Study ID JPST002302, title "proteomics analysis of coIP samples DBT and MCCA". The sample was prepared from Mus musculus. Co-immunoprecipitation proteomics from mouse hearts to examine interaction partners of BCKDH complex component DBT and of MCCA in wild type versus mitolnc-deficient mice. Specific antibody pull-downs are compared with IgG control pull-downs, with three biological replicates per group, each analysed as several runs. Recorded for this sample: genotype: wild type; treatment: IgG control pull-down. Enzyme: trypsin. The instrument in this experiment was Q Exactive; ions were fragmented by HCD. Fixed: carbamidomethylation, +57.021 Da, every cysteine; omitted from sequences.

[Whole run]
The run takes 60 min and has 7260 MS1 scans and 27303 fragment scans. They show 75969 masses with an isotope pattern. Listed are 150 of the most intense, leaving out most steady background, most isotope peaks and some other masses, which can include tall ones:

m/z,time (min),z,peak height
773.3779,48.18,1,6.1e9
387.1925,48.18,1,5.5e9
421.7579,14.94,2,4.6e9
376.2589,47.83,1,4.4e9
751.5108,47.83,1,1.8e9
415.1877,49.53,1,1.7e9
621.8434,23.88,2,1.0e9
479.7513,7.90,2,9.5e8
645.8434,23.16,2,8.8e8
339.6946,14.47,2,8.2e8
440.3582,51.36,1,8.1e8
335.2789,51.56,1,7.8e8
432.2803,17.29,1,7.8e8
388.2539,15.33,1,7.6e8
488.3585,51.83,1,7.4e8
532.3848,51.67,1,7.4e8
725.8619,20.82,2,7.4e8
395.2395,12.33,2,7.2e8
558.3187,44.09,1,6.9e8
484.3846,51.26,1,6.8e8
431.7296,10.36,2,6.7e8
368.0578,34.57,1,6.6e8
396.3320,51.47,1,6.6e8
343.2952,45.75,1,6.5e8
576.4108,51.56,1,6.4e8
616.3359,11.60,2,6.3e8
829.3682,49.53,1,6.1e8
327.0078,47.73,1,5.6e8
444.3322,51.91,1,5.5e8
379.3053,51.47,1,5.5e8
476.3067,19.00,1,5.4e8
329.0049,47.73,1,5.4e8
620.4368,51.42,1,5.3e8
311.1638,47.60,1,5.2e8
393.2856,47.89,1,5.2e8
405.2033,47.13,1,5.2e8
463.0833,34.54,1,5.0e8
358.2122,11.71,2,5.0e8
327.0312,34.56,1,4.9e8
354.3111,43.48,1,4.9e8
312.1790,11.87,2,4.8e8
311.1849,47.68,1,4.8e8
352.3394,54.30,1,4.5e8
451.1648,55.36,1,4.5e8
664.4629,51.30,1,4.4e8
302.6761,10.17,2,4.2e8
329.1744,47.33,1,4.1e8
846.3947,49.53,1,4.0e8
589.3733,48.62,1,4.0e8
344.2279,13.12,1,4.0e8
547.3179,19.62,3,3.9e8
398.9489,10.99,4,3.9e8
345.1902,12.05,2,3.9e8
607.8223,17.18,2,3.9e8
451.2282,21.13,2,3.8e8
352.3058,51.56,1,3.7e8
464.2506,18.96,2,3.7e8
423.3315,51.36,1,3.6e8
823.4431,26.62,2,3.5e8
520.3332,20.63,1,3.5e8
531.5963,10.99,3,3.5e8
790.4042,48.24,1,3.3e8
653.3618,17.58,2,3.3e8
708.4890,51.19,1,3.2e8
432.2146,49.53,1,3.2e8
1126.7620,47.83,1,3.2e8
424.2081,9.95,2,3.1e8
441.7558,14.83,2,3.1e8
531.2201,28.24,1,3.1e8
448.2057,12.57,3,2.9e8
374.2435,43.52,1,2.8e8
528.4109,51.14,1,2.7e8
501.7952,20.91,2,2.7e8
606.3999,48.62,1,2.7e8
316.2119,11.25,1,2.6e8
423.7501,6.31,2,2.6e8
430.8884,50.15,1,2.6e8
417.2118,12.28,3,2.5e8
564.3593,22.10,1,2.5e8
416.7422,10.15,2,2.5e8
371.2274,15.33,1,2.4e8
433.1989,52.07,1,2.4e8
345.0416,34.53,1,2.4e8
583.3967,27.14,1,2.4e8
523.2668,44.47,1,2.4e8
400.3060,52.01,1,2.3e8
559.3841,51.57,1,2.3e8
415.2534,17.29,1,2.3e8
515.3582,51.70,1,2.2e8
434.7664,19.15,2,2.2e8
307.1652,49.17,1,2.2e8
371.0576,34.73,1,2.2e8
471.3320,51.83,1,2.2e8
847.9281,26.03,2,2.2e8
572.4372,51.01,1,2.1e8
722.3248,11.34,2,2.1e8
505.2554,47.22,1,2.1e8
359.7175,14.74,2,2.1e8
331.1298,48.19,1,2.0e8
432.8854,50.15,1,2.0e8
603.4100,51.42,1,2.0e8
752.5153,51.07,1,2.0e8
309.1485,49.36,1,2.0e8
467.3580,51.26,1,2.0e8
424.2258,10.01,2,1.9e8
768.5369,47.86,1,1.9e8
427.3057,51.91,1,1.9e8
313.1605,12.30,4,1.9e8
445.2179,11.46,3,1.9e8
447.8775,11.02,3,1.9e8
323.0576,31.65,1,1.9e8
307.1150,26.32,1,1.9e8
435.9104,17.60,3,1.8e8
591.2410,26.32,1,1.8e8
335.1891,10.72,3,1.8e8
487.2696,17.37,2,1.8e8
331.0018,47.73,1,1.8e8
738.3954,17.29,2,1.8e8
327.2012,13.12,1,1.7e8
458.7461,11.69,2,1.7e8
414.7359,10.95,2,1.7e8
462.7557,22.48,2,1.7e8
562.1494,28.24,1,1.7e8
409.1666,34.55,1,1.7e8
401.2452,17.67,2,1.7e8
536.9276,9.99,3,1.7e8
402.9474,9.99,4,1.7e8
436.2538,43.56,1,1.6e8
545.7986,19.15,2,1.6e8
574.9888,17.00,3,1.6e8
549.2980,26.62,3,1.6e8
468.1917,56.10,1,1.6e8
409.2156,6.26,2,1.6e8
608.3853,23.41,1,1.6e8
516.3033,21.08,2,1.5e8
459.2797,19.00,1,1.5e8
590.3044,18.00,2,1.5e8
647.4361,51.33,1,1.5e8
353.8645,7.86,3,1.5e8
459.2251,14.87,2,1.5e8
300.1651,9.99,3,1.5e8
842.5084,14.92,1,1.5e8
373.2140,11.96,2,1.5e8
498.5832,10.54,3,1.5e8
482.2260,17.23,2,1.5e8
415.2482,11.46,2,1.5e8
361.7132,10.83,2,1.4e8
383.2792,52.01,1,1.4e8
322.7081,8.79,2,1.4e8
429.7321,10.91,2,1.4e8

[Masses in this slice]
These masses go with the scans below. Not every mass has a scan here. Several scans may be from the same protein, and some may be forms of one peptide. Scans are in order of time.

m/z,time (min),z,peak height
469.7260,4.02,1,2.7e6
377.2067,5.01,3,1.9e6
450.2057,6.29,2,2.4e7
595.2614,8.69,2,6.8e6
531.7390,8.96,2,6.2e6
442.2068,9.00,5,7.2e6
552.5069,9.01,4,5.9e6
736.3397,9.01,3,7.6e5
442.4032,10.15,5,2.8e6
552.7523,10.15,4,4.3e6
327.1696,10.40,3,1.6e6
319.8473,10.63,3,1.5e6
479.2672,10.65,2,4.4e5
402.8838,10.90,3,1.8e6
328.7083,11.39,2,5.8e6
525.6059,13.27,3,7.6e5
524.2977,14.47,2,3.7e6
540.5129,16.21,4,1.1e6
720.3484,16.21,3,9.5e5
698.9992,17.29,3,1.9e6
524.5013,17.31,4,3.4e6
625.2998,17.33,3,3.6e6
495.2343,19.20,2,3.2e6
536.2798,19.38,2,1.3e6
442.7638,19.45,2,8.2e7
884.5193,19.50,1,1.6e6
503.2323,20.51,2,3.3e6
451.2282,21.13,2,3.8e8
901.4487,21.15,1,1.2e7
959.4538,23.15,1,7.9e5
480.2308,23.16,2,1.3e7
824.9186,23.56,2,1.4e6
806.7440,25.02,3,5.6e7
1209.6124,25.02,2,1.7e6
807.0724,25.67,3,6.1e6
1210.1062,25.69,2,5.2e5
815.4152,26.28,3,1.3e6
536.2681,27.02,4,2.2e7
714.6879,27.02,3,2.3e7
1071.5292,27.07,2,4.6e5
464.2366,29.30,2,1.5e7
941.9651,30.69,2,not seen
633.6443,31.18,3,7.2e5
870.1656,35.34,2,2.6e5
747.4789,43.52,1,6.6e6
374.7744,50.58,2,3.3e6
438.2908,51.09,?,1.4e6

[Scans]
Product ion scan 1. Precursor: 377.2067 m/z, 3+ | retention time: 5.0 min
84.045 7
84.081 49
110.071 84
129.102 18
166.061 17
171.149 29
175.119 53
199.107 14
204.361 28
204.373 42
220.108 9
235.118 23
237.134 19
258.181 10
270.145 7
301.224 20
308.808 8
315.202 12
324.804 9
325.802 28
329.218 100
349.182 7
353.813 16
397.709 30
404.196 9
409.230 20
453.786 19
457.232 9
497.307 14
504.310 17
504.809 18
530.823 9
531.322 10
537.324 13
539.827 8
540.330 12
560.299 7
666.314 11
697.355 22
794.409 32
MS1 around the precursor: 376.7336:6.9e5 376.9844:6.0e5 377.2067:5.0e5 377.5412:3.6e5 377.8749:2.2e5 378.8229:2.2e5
Candidates, best first:
* VVHPHRPCK | 0.98
Explained peaks: y3 = 404.20 | y4 = 560.30 | y5 = 697.36 | y5²⁺ = 349.18 | y6 = 794.41 | y6²⁺ = 397.71 | y1-H2O = 129.10 | a2 = 171.15 | K-NH3 immonium = 84.08 | H immonium = 110.07

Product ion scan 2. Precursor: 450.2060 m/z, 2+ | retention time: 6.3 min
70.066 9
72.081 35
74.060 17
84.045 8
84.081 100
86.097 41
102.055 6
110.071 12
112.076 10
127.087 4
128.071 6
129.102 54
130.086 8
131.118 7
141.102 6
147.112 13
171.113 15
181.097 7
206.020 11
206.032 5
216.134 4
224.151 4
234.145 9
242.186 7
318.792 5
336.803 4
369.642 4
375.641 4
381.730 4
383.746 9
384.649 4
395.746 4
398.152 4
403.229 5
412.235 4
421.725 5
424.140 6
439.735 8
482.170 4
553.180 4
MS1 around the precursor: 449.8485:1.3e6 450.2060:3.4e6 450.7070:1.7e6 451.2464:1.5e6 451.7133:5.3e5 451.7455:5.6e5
Candidates, best first:
* LKEEISK and an iron(III) ion in place of three protons (+52.911 Da), position not fixed by the fragments | 0.75
* none of these | 0.25
Explained peaks: y1 = 147.11 | y2 = 234.15 | b2 = 242.19 | b3 = 424.14 | b4 = 553.18 | y1-H2O = 129.10 | y1-NH3 = 130.09 | y2-H2O = 216.13 | E-H2O immonium = 84.05 | K-NH3 immonium = 84.08 | L/I immonium = 86.10 | E immonium = 102.06

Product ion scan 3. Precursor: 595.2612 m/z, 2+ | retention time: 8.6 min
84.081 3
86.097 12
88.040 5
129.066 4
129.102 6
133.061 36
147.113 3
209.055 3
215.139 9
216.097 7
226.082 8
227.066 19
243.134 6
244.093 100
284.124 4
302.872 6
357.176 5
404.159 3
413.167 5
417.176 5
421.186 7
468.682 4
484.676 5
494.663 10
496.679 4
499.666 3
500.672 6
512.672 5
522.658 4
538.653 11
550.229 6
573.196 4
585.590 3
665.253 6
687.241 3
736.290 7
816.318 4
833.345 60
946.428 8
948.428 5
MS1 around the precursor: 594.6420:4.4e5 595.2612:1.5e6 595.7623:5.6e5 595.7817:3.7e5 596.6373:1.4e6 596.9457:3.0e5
Candidates, best first:
* DQLPADECNK | 0.99
Explained peaks: y1 = 147.11 | y3 = 421.19 | y4 = 550.23 | y5 = 665.25 | y6 = 736.29 | y7 = 833.35 | y7²⁺ = 417.18 | y8 = 946.43 | b2 = 244.09 | b3 = 357.18 | y1-H2O = 129.10 | y3-NH3 = 404.16 | y7-NH3 = 816.32 | b2-H2O = 226.08 | b2-NH3 = 227.07 | a1 = 88.04 | a2 = 216.10 | int PAD = 284.12 | int PADE = 413.17 | int PADEC = 573.20 | int PADECN = 687.24 | K-NH3 immonium = 84.08 | L/I immonium = 86.10

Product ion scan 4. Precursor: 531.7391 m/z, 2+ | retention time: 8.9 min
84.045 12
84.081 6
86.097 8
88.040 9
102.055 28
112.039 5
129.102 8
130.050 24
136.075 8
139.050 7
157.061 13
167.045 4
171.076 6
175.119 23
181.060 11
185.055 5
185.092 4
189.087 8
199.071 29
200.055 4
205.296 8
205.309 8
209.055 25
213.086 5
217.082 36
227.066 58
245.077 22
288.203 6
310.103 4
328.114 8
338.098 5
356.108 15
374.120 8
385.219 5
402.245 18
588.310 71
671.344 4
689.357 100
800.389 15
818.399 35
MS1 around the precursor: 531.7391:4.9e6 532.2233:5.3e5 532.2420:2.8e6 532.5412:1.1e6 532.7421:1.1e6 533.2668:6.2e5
Candidates, best first:
* [+42.0106]-DSETGENIR | 0.90
Explained peaks: y1 = 175.12 | y2 = 288.20 | y3 = 402.25 | y5 = 588.31 | y6 = 689.36 | y7 = 818.40 | b2 = 245.08 | b3 = 374.12 | y3-NH3 = 385.22 | y6-H2O = 671.34 | y7-H2O = 800.39 | b2-H2O = 227.07 | b3-H2O = 356.11 | a1 = 130.05 | a2 = 217.08 | E-H2O immonium = 84.05 | L/I immonium = 86.10 | D immonium = 88.04 | E immonium = 102.06

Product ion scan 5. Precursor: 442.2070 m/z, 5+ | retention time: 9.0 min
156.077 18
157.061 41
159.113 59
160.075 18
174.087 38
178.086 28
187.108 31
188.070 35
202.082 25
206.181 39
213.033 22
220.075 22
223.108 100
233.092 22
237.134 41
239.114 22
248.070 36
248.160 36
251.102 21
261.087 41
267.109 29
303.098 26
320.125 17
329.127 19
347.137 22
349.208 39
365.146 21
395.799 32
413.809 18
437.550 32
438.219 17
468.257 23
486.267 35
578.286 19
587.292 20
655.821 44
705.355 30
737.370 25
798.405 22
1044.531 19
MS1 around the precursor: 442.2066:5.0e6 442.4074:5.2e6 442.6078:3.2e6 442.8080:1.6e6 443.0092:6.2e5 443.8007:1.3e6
Candidates, best first:
* NSYSCSVVHEGLHNHHTTK | 0.99
Explained peaks: y2 = 248.16 | y3 = 349.21 | y4 = 486.27 | y6 = 737.37 | y9 = 1044.53 | y10²⁺ = 587.29 | y11²⁺ = 655.82 | y11³⁺ = 437.55 | y12²⁺ = 705.36 | y14²⁺ = 798.41 | b2 = 202.08 | b3 = 365.15 | y4-H2O = 468.26 | y10-H2O²⁺ = 578.29 | b3-H2O = 347.14 | a2 = 174.09

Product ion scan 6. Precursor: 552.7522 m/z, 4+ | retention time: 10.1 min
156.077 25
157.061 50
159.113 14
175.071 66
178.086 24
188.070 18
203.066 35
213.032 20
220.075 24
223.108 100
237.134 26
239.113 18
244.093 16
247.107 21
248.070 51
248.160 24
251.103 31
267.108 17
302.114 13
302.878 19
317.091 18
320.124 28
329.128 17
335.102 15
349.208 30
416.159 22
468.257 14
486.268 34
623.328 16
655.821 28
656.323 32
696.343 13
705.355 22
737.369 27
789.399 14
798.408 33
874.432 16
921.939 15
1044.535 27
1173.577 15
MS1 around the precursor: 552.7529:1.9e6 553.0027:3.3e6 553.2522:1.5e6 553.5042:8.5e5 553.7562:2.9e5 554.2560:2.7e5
Compared with scan 5, this peptide measures about 0.98 Da heavier. Recurring here: that scan's y2, y3, y4, y6, y9, y11²⁺, y12²⁺ and y14²⁺. Moved by the same mass: that scan's b2 to 203.07.
Candidates, best first:
* N[+0.9840]SYSCSVVHEGLHNHHTTK | 0.95
Explained peaks: y2 = 248.16 | y3 = 349.21 | y4 = 486.27 | y5 = 623.33 | y6 = 737.37 | y7 = 874.43 | y9 = 1044.54 | y10 = 1173.58 | y11²⁺ = 655.82 | y12²⁺ = 705.36 | y14²⁺ = 798.41 | y16²⁺ = 921.94 | b2 = 203.07 | y4-H2O = 468.26 | y14-H2O²⁺ = 789.40 | a2 = 175.07 | int SC-CO = 220.08 | int SY-CO = 223.11 | int VH = 237.13 | int HT = 239.11 | int SC = 248.07 | int SY = 251.10 | int HE = 267.11 | int SCS-H2O = 317.09 | int SCS = 335.10 | y11²⁺ isotope = 656.32

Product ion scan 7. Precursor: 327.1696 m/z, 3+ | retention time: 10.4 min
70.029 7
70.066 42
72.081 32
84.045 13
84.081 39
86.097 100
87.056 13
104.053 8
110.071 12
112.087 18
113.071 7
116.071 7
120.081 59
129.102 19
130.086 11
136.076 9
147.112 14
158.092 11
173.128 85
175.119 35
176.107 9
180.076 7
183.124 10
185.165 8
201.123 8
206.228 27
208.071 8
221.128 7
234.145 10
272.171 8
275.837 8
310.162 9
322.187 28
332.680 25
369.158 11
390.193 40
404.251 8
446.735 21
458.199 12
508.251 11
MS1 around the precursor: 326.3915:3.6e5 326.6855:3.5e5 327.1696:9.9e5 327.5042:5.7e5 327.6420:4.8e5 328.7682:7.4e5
Candidates, best first:
* SLDRGEFR | 0.95
Explained peaks: y1 = 175.12 | y2 = 322.19 | y4 = 508.25 | y5²⁺ = 332.68 | y6²⁺ = 390.19 | y7²⁺ = 446.74 | b2 = 201.12 | y1-NH3 = 158.09 | a2 = 173.13 | int DRGE = 458.20 | E-H2O immonium = 84.05 | L/I immonium = 86.10 | R-NH3 immonium = 112.09 | F immonium = 120.08

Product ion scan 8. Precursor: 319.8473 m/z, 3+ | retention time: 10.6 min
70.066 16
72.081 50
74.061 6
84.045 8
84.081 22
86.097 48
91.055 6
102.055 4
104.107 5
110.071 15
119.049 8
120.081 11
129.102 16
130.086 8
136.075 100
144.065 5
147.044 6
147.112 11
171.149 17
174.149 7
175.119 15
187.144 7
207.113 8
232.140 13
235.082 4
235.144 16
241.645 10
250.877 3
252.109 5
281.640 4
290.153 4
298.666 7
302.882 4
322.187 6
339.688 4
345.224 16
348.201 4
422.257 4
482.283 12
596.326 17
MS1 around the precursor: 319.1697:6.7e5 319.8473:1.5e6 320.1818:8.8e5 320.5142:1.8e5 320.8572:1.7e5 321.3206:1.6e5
Candidates, best first:
* YVVNHLGR | 0.99
Explained peaks: y1 = 175.12 | y2 = 232.14 | y3 = 345.22 | y4 = 482.28 | y4²⁺ = 241.65 | y5 = 596.33 | y5²⁺ = 298.67 | y6²⁺ = 348.20 | y5-NH3²⁺ = 290.15 | y6-NH3²⁺ = 339.69 | a2 = 235.14 | int NH = 252.11 | V immonium = 72.08 | L/I immonium = 86.10 | H immonium = 110.07 | Y immonium = 136.08

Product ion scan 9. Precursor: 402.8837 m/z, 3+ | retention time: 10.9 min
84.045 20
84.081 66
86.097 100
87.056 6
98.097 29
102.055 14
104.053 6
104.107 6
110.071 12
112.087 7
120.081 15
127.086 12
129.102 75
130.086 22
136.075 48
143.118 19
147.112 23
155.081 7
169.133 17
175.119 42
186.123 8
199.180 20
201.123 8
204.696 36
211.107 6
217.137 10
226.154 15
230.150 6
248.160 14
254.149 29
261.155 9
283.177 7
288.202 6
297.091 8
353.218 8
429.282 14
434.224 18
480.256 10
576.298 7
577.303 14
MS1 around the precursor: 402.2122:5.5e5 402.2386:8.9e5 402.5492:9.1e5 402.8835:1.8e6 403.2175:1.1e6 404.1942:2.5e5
Candidates, best first:
* [+26.0157]-VQVEYKGETK | 0.90
Explained peaks: y1 = 147.11 | y2 = 248.16 | y4 = 434.22 | b2 = 254.15 | b3 = 353.22 | y1-H2O = 129.10 | y1-NH3 = 130.09 | y2-H2O = 230.15 | a1 = 98.10 | a2 = 226.15 | E-H2O immonium = 84.05 | K-NH3 immonium = 84.08 | E immonium = 102.06 | Y immonium = 136.08

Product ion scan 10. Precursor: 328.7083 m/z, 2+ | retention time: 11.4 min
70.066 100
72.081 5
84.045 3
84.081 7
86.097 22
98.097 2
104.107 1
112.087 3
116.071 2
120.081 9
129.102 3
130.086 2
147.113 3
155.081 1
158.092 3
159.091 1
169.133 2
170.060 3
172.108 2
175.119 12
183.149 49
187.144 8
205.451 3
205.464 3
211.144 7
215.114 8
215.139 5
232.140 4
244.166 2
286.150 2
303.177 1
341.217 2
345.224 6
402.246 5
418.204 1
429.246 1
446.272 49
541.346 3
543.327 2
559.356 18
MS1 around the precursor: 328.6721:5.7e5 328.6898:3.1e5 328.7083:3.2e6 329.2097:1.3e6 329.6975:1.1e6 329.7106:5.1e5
Candidates, best first:
* LPGKGGK | 0.70
* none of these | 0.30
Explained peaks: y1 = 147.11 | y5 = 446.27 | y6 = 543.33 | b2 = 211.14 | y1-H2O = 129.10 | y1-NH3 = 130.09 | y5-NH3 = 429.25 | a2 = 183.15 | int PG = 155.08 | P immonium = 70.07 | K-NH3 immonium = 84.08 | L/I immonium = 86.10

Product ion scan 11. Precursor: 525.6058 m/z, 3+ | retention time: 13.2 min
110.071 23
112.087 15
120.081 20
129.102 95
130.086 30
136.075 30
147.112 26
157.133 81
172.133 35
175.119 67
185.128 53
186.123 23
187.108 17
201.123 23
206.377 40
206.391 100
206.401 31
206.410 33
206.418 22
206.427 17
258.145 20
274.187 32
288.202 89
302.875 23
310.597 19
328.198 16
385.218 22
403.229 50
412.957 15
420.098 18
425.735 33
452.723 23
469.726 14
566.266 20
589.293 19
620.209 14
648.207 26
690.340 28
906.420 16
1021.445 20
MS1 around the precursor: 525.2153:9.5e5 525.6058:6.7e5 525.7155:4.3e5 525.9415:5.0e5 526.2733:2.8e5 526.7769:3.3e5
Candidates, best first:
* ALLAGKDSETGEN[+0.9840]IR | 0.99
Explained peaks: y1 = 175.12 | y2 = 288.20 | y3 = 403.23 | y5 = 589.29 | y6 = 690.34 | y8 = 906.42 | y9 = 1021.45 | b2 = 185.13 | y3-H2O = 385.22 | y10-H2O²⁺ = 566.27 | a2 = 157.13 | R-NH3 immonium = 112.09

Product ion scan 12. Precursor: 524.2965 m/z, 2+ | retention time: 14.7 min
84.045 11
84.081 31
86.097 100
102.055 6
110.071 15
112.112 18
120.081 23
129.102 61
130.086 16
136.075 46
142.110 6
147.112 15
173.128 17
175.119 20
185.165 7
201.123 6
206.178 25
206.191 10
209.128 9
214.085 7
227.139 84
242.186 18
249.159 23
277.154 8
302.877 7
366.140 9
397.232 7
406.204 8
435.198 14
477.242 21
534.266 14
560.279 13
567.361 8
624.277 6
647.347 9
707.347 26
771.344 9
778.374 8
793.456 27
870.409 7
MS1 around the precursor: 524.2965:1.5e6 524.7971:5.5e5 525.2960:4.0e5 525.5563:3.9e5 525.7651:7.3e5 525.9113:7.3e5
Candidates, best first:
* [+26.0157]-DLPEHAVLK | 0.35
* none of these | 0.65
Explained peaks: y1 = 147.11 | y5 = 567.36 | y7 = 793.46 | y7²⁺ = 397.23 | y1-H2O = 129.10 | y1-NH3 = 130.09 | y2-H2O = 242.19 | a2 = 227.14 | int PEHA = 435.20 | int PEHAV = 534.27 | int PEHAVL = 647.35 | E-H2O immonium = 84.05 | K-NH3 immonium = 84.08 | L/I immonium = 86.10 | E immonium = 102.06 | H immonium = 110.07

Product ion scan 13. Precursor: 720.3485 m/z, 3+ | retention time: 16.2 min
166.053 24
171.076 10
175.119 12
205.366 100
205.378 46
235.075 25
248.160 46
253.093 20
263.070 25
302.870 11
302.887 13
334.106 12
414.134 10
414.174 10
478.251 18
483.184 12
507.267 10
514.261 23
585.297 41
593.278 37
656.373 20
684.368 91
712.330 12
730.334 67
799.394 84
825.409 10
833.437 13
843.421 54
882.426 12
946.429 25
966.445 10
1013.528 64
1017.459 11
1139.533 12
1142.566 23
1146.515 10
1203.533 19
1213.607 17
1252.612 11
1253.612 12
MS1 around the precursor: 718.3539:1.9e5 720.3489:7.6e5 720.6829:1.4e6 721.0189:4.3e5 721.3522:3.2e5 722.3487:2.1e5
Candidates, best first:
* ERVEAVN[+0.9840]M[+15.9949]AEGIIHDTETK | 0.99
Explained peaks: y2 = 248.16 | y4 = 478.25 | y5 = 593.28 | y6 = 730.33 | y7 = 843.42 | y9 = 1013.53 | y9²⁺ = 507.27 | y10 = 1142.57 | y11 = 1213.61 | b4 = 514.26 | b5 = 585.30 | b6 = 684.37 | b7 = 799.39 | b8 = 946.43 | b9 = 1017.46 | b10 = 1146.52 | b11 = 1203.53 | y6-H2O = 712.33 | y7-H2O = 825.41 | b8-CH4SO = 882.43 | b11-CH4SO = 1139.53 | b12-CH4SO = 1252.61 | a6 = 656.37 | int N[+0.9840]M[+15.9949]-CO = 235.08 | int HD = 253.09 | int N[+0.9840]M[+15.9949] = 263.07 | int N[+0.9840]M[+15.9949]A = 334.11 | int HDTE = 483.18 | b12-CH4SO isotope = 1253.61

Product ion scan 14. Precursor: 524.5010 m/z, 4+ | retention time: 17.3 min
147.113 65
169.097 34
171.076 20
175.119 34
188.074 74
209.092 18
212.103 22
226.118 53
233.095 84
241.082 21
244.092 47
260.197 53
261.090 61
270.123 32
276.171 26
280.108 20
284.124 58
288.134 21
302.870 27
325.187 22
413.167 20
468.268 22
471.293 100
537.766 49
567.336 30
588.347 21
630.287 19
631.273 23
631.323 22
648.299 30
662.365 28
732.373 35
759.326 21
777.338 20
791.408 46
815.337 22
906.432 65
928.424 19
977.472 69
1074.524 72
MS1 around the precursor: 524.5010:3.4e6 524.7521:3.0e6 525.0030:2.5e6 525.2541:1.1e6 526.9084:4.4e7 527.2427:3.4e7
Candidates, best first:
* MEEFKDQLPADECNKLK | 0.99
Explained peaks: y1 = 147.11 | y2 = 260.20 | y5 = 662.37 | y6 = 791.41 | y7 = 906.43 | y8 = 977.47 | y9 = 1074.52 | y9²⁺ = 537.77 | b2 = 261.09 | a2 = 233.10 | int PAD = 284.12 | int PADE = 413.17

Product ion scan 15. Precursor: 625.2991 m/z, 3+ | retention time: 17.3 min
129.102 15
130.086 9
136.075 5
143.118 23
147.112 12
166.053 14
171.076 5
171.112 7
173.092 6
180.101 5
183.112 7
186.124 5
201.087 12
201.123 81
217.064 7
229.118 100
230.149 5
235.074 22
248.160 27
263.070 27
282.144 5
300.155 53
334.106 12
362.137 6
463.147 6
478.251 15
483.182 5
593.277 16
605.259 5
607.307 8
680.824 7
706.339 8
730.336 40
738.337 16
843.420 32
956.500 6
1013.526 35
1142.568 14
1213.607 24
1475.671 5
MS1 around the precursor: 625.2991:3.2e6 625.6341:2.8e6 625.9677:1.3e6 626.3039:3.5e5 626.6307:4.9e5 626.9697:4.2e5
Relative to scan 13, this peptide measures about 285.15 Da lighter. Recurring here: scan 13's y2, y4, y5, y6, y7, y9, y10 and y11. Shifted by that mass: scan 13's b4 to 229.12 (b2 here), b5 to 300.16 (b3 here).
Candidates, best first:
* VEAVN[+0.9840]M[+15.9949]AEGIIHDTETK | 0.99
Explained peaks: y1 = 147.11 | y2 = 248.16 | y4 = 478.25 | y5 = 593.28 | y6 = 730.34 | y7 = 843.42 | y8 = 956.50 | y9 = 1013.53 | y10 = 1142.57 | y11 = 1213.61 | y11²⁺ = 607.31 | y12²⁺ = 680.82 | y13 = 1475.67 | y13²⁺ = 738.34 | b2 = 229.12 | b3 = 300.16 | y1-H2O = 129.10 | y1-NH3 = 130.09 | y2-H2O = 230.15 | y3-H2O²⁺ = 180.10 | y13-CH4SO²⁺ = 706.34 | b3-H2O = 282.14 | a2 = 201.12 | int AV-CO = 143.12 | int AV = 171.11 | int EA-CO = 173.09 | int EA = 201.09 | int N[+0.9840]M[+15.9949]-CO = 235.07 | int N[+0.9840]M[+15.9949] = 263.07 | int N[+0.9840]M[+15.9949]A = 334.11 | int VN[+0.9840]M[+15.9949] = 362.14 | int N[+0.9840]M[+15.9949]AE = 463.15 | int HDTE = 483.18

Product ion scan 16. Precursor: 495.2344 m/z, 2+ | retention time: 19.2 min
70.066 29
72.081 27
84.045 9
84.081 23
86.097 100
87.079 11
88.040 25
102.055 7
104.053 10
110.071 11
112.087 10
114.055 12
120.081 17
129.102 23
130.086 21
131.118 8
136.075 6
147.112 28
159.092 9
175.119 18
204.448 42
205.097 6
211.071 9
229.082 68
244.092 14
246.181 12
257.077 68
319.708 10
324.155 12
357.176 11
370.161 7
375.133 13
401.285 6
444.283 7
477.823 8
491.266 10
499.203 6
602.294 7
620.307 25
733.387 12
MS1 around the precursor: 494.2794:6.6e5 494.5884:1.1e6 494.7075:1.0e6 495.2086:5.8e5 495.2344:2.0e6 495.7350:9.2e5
Candidates, best first:
* [+26.0157]-DDIENMVK | 0.85
* none of these | 0.15
Explained peaks: y1 = 147.11 | y2 = 246.18 | y4 = 491.27 | y5 = 620.31 | y6 = 733.39 | b2 = 257.08 | b3 = 370.16 | b4 = 499.20 | y1-H2O = 129.10 | y1-NH3 = 130.09 | y5-H2O = 602.29 | a1 = 114.06 | a2 = 229.08 | int EN = 244.09 | int IEN = 357.18 | int ENM = 375.13 | V immonium = 72.08 | E-H2O immonium = 84.05 | K-NH3 immonium = 84.08 | L/I immonium = 86.10 | D immonium = 88.04 | E immonium = 102.06 | M immonium = 104.05

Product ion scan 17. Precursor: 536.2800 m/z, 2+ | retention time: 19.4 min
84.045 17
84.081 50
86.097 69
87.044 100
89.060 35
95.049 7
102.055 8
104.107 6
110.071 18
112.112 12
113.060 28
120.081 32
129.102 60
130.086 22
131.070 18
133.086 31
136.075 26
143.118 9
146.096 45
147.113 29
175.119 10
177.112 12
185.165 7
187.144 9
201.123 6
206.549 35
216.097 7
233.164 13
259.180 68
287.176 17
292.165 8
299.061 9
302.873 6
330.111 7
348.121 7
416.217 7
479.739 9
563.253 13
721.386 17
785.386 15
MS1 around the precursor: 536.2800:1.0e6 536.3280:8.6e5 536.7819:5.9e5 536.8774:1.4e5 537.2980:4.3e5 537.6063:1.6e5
Candidates, best first:
* [+26.0157]-LFEM[+15.9949]AYKK | 0.40
* none of these | 0.60
Explained peaks: y1 = 147.11 | y6 = 785.39 | b2 = 287.18 | b3 = 416.22 | b4 = 563.25 | y1-H2O = 129.10 | y1-NH3 = 130.09 | y6-CH4SO = 721.39 | a1 = 112.11 | a2 = 259.18 | int EM[+15.9949]A-H2O = 330.11 | int EM[+15.9949]A = 348.12 | E-H2O immonium = 84.05 | K-NH3 immonium = 84.08 | L/I immonium = 86.10 | E immonium = 102.06 | F immonium = 120.08 | Y immonium = 136.08

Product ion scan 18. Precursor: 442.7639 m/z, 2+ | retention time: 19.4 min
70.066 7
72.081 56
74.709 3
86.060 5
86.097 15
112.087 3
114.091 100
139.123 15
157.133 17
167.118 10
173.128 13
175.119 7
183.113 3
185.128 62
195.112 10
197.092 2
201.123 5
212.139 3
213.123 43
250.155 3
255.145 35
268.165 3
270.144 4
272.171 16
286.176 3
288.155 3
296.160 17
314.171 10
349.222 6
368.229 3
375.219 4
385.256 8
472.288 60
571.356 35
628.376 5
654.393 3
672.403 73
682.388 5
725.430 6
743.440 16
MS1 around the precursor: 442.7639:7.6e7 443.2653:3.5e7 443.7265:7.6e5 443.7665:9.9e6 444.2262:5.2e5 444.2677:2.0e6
Candidates, best first:
* [+42.0106]-VATVSLPR | 0.85
* none of these | 0.15
Explained peaks: y1 = 175.12 | y2 = 272.17 | y3 = 385.26 | y4 = 472.29 | y5 = 571.36 | y6 = 672.40 | y7 = 743.44 | b2 = 213.12 | b3 = 314.17 | y2-NH3 = 255.15 | y3-NH3 = 368.23 | y6-H2O = 654.39 | y7-H2O = 725.43 | b2-H2O = 195.11 | b3-H2O = 296.16 | a1 = 114.09 | a2 = 185.13 | int TV-CO = 173.13 | int TV-H2O = 183.11 | int TV = 201.12 | int TVS-H2O = 270.14 | int TVS = 288.16 | P immonium = 70.07 | V immonium = 72.08 | L/I immonium = 86.10 | R-NH3 immonium = 112.09

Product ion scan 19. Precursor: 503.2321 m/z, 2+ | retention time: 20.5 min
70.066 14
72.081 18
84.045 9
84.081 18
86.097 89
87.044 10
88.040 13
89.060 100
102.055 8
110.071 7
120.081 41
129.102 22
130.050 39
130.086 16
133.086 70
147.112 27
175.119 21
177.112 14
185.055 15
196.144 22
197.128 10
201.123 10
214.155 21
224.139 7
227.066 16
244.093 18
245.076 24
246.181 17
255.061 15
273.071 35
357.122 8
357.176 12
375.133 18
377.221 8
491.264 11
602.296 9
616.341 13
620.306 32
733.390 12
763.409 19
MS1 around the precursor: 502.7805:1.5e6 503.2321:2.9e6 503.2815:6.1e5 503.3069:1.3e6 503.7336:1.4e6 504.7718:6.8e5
Against scan 16, this peptide measures about 16.00 Da heavier. Shared peaks include that scan's y1, y2, y4, y5 and y6. Moved by the same mass: scan 16's b2 to 273.07.
Candidates, best first:
* [+42.0106]-DDIENMVK | 0.80
* none of these | 0.20
Explained peaks: y1 = 147.11 | y2 = 246.18 | y3 = 377.22 | y4 = 491.26 | y5 = 620.31 | y6 = 733.39 | b2 = 273.07 | y1-H2O = 129.10 | y1-NH3 = 130.09 | y5-H2O = 602.30 | b2-H2O = 255.06 | a1 = 130.05 | a2 = 245.08 | int ENM-H2O = 357.12 | int IEN = 357.18 | int ENM = 375.13 | V immonium = 72.08 | E-H2O immonium = 84.05 | K-NH3 immonium = 84.08 | L/I immonium = 86.10 | D immonium = 88.04 | E immonium = 102.06

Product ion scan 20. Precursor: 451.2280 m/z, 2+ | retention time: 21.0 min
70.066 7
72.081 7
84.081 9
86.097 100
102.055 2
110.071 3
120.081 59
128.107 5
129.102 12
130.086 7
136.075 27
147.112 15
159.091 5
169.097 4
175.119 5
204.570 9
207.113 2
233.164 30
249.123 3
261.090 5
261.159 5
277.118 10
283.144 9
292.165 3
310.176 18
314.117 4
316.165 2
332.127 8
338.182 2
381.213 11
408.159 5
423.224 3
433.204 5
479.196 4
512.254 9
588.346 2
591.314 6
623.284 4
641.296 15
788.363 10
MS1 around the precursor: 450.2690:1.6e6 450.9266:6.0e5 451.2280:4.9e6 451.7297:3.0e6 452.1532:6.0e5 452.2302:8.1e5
Candidates, best first:
* LFEMAYK | 0.99
Explained peaks: y1 = 147.11 | y2 = 310.18 | y3 = 381.21 | y4 = 512.25 | y5 = 641.30 | y6 = 788.36 | b2 = 261.16 | y1-H2O = 129.10 | y1-NH3 = 130.09 | y2-H2O = 292.17 | y5-H2O = 623.28 | a2 = 233.16 | int FE-CO = 249.12 | int EM = 261.09 | int FE = 277.12 | int EMA-H2O = 314.12 | int EMA = 332.13 | int FEM = 408.16 | int FEMA = 479.20 | K-NH3 immonium = 84.08 | L/I immonium = 86.10 | E immonium = 102.06 | F immonium = 120.08 | Y immonium = 136.08

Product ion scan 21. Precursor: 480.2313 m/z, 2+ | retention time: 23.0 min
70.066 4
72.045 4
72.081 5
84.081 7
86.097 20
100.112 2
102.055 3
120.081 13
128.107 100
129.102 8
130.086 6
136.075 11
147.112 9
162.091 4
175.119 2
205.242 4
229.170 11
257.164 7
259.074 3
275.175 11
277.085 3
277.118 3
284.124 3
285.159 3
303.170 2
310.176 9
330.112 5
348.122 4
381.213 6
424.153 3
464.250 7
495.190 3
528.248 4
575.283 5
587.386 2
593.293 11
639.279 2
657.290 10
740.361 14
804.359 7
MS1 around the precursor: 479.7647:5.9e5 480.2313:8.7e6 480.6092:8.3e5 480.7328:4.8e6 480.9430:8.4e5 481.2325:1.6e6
Relative to scan 20, this peptide measures about 58.01 Da heavier. The peaks in common include scan 20's y1, y2 and y3.
Candidates, best first:
* [+42.0106]-LFEM[+15.9949]AYK | 0.85
* none of these | 0.15
Explained peaks: y1 = 147.11 | y2 = 310.18 | y3 = 381.21 | y4 = 528.25 | y5 = 657.29 | y6 = 804.36 | b2 = 303.17 | y1-H2O = 129.10 | y1-NH3 = 130.09 | y4-CH4SO = 464.25 | y5-CH4SO = 593.29 | y5-H2O = 639.28 | y6-CH4SO = 740.36 | b2-H2O = 285.16 | a1 = 128.11 | a2 = 275.18 | int EM[+15.9949]-H2O = 259.07 | int EM[+15.9949] = 277.09 | int FE = 277.12 | int EM[+15.9949]A-H2O = 330.11 | int EM[+15.9949]A = 348.12 | int FEM[+15.9949] = 424.15 | int FEM[+15.9949]A = 495.19 | K-NH3 immonium = 84.08 | L/I immonium = 86.10 | E immonium = 102.06 | F immonium = 120.08 | Y immonium = 136.08

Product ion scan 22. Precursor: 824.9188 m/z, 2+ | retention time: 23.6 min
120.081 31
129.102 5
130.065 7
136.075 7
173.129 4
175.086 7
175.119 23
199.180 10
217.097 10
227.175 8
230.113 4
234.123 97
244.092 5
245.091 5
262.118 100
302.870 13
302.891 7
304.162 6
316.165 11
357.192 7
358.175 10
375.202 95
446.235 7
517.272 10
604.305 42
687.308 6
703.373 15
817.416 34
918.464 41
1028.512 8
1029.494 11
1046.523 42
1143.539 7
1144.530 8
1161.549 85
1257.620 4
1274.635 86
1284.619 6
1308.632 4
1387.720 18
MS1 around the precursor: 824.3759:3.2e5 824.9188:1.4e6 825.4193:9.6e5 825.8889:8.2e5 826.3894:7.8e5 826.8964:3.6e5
Candidates, best first: unidentified

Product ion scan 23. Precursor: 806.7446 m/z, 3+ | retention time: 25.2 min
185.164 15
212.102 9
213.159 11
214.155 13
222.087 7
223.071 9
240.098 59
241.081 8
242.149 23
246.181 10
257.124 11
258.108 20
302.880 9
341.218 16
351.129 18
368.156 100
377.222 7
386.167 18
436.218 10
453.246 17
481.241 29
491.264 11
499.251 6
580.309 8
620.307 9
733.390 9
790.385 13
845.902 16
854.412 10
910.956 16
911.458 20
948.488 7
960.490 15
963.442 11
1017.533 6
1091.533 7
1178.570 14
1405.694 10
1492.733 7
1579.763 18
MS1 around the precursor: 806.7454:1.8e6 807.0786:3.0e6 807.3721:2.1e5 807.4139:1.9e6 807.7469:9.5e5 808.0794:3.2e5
Against scan 16, this peptide measures about 1428.76 Da heavier. Shared peaks include scan 16's y2, y4, y5 and y6.
Candidates, best first:
* EQQIVIQSSGGLSKDDIENMVK | 0.99
Explained peaks: y2 = 246.18 | y3 = 377.22 | y4 = 491.26 | y5 = 620.31 | y6 = 733.39 | y8 = 963.44 | y9 = 1091.53 | y10 = 1178.57 | y13 = 1405.69 | y14 = 1492.73 | y15 = 1579.76 | y15²⁺ = 790.39 | y16²⁺ = 854.41 | y17²⁺ = 910.96 | y18²⁺ = 960.49 | b2 = 258.11 | b3 = 386.17 | b4 = 499.25 | y16-NH3²⁺ = 845.90 | b2-H2O = 240.10 | b2-NH3 = 241.08 | b3-H2O = 368.16 | b4-H2O = 481.24 | b5-H2O = 580.31 | int IV-CO = 185.16 | int IV = 213.16 | int QI-CO = 214.16 | int QI = 242.15 | int QQ = 257.12 | int QIV = 341.22 | y17²⁺ isotope = 911.46

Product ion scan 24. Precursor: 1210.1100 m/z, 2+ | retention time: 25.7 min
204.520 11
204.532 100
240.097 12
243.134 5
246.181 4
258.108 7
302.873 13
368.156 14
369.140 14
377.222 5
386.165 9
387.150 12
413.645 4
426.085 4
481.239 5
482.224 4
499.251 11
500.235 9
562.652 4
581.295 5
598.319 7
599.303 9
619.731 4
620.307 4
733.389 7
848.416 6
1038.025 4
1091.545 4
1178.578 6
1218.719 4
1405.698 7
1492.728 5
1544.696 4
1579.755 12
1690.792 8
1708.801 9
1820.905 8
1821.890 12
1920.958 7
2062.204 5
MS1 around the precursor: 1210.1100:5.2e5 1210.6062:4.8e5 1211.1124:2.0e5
Compared with scan 23, this peptide measures about 0.99 Da heavier. Recurring here: that scan's y3, y5, y6, y9, y10, y13, y14 and y15.
Candidates, best first:
* EQQIVIQ[+0.9840]SSGGLSKDDIENMVK | 0.95
Explained peaks: y2 = 246.18 | y3 = 377.22 | y5 = 620.31 | y6 = 733.39 | y7 = 848.42 | y9 = 1091.55 | y10 = 1178.58 | y13 = 1405.70 | y14 = 1492.73 | y15 = 1579.76 | y16 = 1708.80 | y17 = 1821.89 | y18 = 1920.96 | b2 = 258.11 | b3 = 386.17 | b4 = 499.25 | b5 = 598.32 | y16-H2O = 1690.79 | b2-H2O = 240.10 | b3-H2O = 368.16 | b3-NH3 = 369.14 | b4-H2O = 481.24 | b4-NH3 = 482.22 | b5-NH3 = 581.30 | int IQ[+0.9840] = 243.13

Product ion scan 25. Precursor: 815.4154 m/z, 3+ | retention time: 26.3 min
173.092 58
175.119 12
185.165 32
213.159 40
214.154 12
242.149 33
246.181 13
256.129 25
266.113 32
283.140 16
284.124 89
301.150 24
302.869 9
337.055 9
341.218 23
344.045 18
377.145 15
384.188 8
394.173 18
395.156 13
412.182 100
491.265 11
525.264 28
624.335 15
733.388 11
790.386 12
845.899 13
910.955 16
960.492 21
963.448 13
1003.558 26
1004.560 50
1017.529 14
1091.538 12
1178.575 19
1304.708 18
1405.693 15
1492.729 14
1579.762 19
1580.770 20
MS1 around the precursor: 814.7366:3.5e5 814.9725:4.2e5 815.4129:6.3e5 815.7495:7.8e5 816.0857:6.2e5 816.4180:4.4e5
Compared with scan 23, this peptide measures about 26.01 Da heavier. Shared peaks include scan 23's y9, y10, y13, y14, y15, y15²⁺, y17²⁺ and y18²⁺. Shifted by that mass: that scan's b2 to 284.12, b3 to 412.18, b4 to 525.26.
Candidates, best first:
* [+26.0157]-EQQIVIQSSGGLSKDDIENMVK | 0.85
* none of these | 0.15
Explained peaks: y2 = 246.18 | y4 = 491.27 | y6 = 733.39 | y8 = 963.45 | y9 = 1091.54 | y10 = 1178.58 | y13 = 1405.69 | y14 = 1492.73 | y15 = 1579.76 | y15²⁺ = 790.39 | y17²⁺ = 910.96 | y18²⁺ = 960.49 | b2 = 284.12 | b3 = 412.18 | b4 = 525.26 | b5 = 624.34 | y16-NH3²⁺ = 845.90 | b2-H2O = 266.11 | b3-H2O = 394.17 | b3-NH3 = 395.16 | a2 = 256.13 | a3 = 384.19 | int IV-CO = 185.17 | int IV = 213.16 | int QI-CO = 214.15 | int QI = 242.15 | int QIV = 341.22 | y15 isotope = 1580.77

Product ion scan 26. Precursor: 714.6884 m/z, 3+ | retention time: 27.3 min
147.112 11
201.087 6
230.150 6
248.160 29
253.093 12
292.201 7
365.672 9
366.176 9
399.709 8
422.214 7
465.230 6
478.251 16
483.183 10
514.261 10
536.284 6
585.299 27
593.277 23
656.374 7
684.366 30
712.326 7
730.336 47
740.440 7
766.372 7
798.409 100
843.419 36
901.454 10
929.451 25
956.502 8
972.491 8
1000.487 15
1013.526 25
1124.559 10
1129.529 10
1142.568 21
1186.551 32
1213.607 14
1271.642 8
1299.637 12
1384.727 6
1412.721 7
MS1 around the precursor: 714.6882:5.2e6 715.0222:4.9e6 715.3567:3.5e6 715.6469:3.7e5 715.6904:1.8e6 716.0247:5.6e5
Relative to scan 13, this peptide measures about 16.98 Da lighter. Shared peaks include scan 13's y2, y4, y5, y6, y7, y9, y10 and y11. Moved by the same mass: scan 13's b8 to 929.45, b9 to 1000.49, b10 to 1129.53, b11 to 1186.55.
Candidates, best first:
* ERVEAVNMAEGIIHDTETK | 0.98
Explained peaks: y1 = 147.11 | y2 = 248.16 | y4 = 478.25 | y5 = 593.28 | y6 = 730.34 | y6²⁺ = 365.67 | y7 = 843.42 | y7²⁺ = 422.21 | y8 = 956.50 | y9 = 1013.53 | y10 = 1142.57 | y11 = 1213.61 | b4 = 514.26 | b5 = 585.30 | b6 = 684.37 | b7 = 798.41 | b7²⁺ = 399.71 | b8 = 929.45 | b8²⁺ = 465.23 | b9 = 1000.49 | b10 = 1129.53 | b11 = 1186.55 | b12 = 1299.64 | b13 = 1412.72 | y2-H2O = 230.15 | y6-H2O = 712.33 | y10-H2O = 1124.56 | a6 = 656.37 | a8 = 901.45 | a9 = 972.49 | a12 = 1271.64 | a13 = 1384.73 | int EA = 201.09 | int HD = 253.09 | int IHD = 366.18 | int HDTE = 483.18

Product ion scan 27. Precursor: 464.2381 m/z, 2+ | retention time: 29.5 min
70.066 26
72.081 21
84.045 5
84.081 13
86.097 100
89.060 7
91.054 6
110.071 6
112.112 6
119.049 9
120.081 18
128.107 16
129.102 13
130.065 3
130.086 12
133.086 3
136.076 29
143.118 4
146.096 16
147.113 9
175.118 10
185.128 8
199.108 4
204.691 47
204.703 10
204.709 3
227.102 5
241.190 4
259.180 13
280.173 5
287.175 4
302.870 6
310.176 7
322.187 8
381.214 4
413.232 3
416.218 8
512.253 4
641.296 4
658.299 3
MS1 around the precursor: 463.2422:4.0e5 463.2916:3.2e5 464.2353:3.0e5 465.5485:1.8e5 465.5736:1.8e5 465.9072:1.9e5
Against scan 20, this peptide measures about 26.02 Da heavier. The peaks in common include that scan's y1, y2, y3, y4 and y5. Shifted by that mass: that scan's b2 to 287.18.
Candidates, best first:
* [+26.0157]-LFEMAYK | 0.75
* none of these | 0.25
Explained peaks: y1 = 147.11 | y2 = 310.18 | y3 = 381.21 | y4 = 512.25 | y5 = 641.30 | b2 = 287.18 | b3 = 416.22 | y1-H2O = 129.10 | y1-NH3 = 130.09 | a1 = 112.11 | a2 = 259.18 | E-H2O immonium = 84.05 | K-NH3 immonium = 84.08 | L/I immonium = 86.10 | F immonium = 120.08 | Y immonium = 136.08

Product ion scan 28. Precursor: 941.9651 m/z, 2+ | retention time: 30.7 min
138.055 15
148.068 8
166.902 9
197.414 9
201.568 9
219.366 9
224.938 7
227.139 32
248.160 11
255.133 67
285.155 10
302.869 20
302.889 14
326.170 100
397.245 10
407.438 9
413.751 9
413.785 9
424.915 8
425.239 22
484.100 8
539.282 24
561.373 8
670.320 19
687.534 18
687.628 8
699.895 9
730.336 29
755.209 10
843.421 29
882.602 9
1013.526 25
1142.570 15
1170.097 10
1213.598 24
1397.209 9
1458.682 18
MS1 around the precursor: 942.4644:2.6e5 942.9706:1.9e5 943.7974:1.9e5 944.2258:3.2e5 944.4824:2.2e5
Relative to scan 26, the neutral mass is about 259.13 Da lighter. Shared peaks include that scan's y2, y6, y7, y9, y10 and y11. Shifted by that mass: that scan's b4 to 255.13 (b2 here), b5 to 326.17 (b3 here), b6 to 425.24 (b4 here), b7 to 539.28 (b5 here), b8 to 670.32 (b6 here).
Candidates, best first:
* [+26.0157]-VEAVNMAEGIIHDTETK | 0.90
Explained peaks: y2 = 248.16 | y6 = 730.34 | y7 = 843.42 | y9 = 1013.53 | y10 = 1142.57 | y11 = 1213.60 | y13 = 1458.68 | b2 = 255.13 | b3 = 326.17 | b4 = 425.24 | b5 = 539.28 | b6 = 670.32 | a2 = 227.14 | a4 = 397.25 | int AVN = 285.16

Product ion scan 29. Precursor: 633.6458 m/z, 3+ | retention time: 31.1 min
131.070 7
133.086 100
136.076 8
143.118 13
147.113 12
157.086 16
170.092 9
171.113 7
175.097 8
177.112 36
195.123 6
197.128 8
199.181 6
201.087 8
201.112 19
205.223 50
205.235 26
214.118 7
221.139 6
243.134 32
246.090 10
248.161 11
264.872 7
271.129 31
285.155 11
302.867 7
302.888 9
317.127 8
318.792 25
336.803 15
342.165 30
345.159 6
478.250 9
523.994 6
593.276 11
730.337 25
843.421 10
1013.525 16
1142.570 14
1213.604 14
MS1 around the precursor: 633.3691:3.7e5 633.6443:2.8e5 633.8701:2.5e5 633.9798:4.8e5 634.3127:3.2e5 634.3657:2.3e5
Relative to scan 28, the neutral mass is about 16.00 Da heavier. Shared peaks include scan 28's y2, y6, y7, y9, y10 and y11. Moved by the same mass: scan 28's b2 to 271.13, b3 to 342.17.
Candidates, best first:
* [+42.0106]-VEAVNMAEGIIHDTETK | 0.85
* none of these | 0.15
Explained peaks: y1 = 147.11 | y2 = 248.16 | y4 = 478.25 | y5 = 593.28 | y6 = 730.34 | y7 = 843.42 | y9 = 1013.53 | y10 = 1142.57 | y11 = 1213.60 | b2 = 271.13 | b3 = 342.17 | a2 = 243.13 | int AVN = 285.16 | int NMA = 317.13 | int VNM = 345.16

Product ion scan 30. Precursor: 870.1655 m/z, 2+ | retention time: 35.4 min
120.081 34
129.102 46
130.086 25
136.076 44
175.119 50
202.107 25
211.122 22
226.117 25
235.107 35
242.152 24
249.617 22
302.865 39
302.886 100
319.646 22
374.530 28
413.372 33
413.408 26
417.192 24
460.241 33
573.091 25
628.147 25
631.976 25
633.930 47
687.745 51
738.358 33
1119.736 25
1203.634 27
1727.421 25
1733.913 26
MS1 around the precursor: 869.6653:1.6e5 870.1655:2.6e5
Candidates, best first: none found

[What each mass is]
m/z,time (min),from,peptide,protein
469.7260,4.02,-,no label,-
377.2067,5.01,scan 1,VVHPHRPCK,Myo1c
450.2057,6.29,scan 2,LKEEISK with an iron(III) ion in place of three protons (+52.911 Da); the site is not settled (uncertain),"Hspa9, if the peptide is right"
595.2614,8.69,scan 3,DQLPADECNK,Hspa9
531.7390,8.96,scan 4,[+42.0106]-DSETGENIR,Hspa9
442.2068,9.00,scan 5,NSYSCSVVHEGLHNHHTTK,Ighg2a (or a close relative)
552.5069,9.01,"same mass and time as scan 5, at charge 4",NSYSCSVVHEGLHNHHTTK,Ighg2a (or a close relative)
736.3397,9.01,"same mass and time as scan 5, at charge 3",NSYSCSVVHEGLHNHHTTK,Ighg2a (or a close relative)
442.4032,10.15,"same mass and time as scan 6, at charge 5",N[+0.9840]SYSCSVVHEGLHNHHTTK,Ighg2a (or a close relative)
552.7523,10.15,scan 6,N[+0.9840]SYSCSVVHEGLHNHHTTK,Ighg2a (or a close relative)
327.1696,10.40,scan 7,SLDRGEFR,Myo1c
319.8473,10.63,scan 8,YVVNHLGR,Ndufa9
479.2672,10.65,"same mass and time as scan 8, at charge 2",YVVNHLGR,Ndufa9
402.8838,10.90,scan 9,[+26.0157]-VQVEYKGETK,Hspa8
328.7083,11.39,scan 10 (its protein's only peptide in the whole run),LPGKGGK (uncertain),"Adam1a (or a close relative), if the peptide is right (rests on one peptide)"
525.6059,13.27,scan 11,ALLAGKDSETGEN[+0.9840]IR,Hspa9
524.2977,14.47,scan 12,[+26.0157]-DLPEHAVLK (only a guess),"Hnrnpu, if the peptide is right"
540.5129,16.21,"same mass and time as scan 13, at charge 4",ERVEAVN[+0.9840]M[+15.9949]AEGIIHDTETK,Hspa9
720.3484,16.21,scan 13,ERVEAVN[+0.9840]M[+15.9949]AEGIIHDTETK,Hspa9
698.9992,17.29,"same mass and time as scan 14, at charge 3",MEEFKDQLPADECNKLK,Hspa9
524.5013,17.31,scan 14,MEEFKDQLPADECNKLK,Hspa9
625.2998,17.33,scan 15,VEAVN[+0.9840]M[+15.9949]AEGIIHDTETK,Hspa9
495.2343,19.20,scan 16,[+26.0157]-DDIENMVK,Hspa9
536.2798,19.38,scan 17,[+26.0157]-LFEM[+15.9949]AYKK (only a guess),"Hspa9, if the peptide is right"
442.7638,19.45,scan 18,[+42.0106]-VATVSLPR,"Trypsin (P00761) of Sus scrofa, a contaminant"
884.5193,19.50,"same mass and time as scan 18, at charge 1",[+42.0106]-VATVSLPR,"Trypsin (P00761) of Sus scrofa, a contaminant"
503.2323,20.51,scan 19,[+42.0106]-DDIENMVK (uncertain),"Hspa9, if the peptide is right"
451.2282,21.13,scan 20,LFEMAYK,Hspa9
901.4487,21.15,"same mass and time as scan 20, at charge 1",LFEMAYK,Hspa9
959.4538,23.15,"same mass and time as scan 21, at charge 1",[+42.0106]-LFEM[+15.9949]AYK,Hspa9
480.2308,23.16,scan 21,[+42.0106]-LFEM[+15.9949]AYK,Hspa9
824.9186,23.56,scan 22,no label,-
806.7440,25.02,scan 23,EQQIVIQSSGGLSKDDIENMVK,Hspa9
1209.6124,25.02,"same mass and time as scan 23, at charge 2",EQQIVIQSSGGLSKDDIENMVK,Hspa9
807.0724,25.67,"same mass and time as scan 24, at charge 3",EQQIVIQ[+0.9840]SSGGLSKDDIENMVK,Hspa9
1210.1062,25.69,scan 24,EQQIVIQ[+0.9840]SSGGLSKDDIENMVK,Hspa9
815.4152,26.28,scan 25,[+26.0157]-EQQIVIQSSGGLSKDDIENMVK,Hspa9
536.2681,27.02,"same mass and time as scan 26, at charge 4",ERVEAVNMAEGIIHDTETK,Hspa9
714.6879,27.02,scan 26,ERVEAVNMAEGIIHDTETK,Hspa9
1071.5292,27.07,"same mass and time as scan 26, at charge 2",ERVEAVNMAEGIIHDTETK,Hspa9
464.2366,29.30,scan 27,[+26.0157]-LFEMAYK (uncertain),"Hspa9, if the peptide is right"
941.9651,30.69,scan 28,[+26.0157]-VEAVNMAEGIIHDTETK,Hspa9
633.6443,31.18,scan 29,[+42.0106]-VEAVNMAEGIIHDTETK,Hspa9
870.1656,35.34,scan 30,no label,-
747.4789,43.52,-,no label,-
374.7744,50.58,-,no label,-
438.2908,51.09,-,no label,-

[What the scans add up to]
- Scans 1 and 7: 2 peptides of Unconventional myosin-Ic (Myo1c, Q9WTI7). These scans cover residues 16-24 and 536-543 of its 1063 residues.
- Scans 3, 4, 11, 13, 14, 15, 16, 20, 21, 23, 24, 25, 26, 28 and 29: 9 peptides of Stress-70 protein, mitochondrial (Hspa9, P38647). These scans cover residues 542-563, 577-612, 620-634 and 647-653 of its 679 residues. Scans 2, 17, 19 and 27 may belong here too.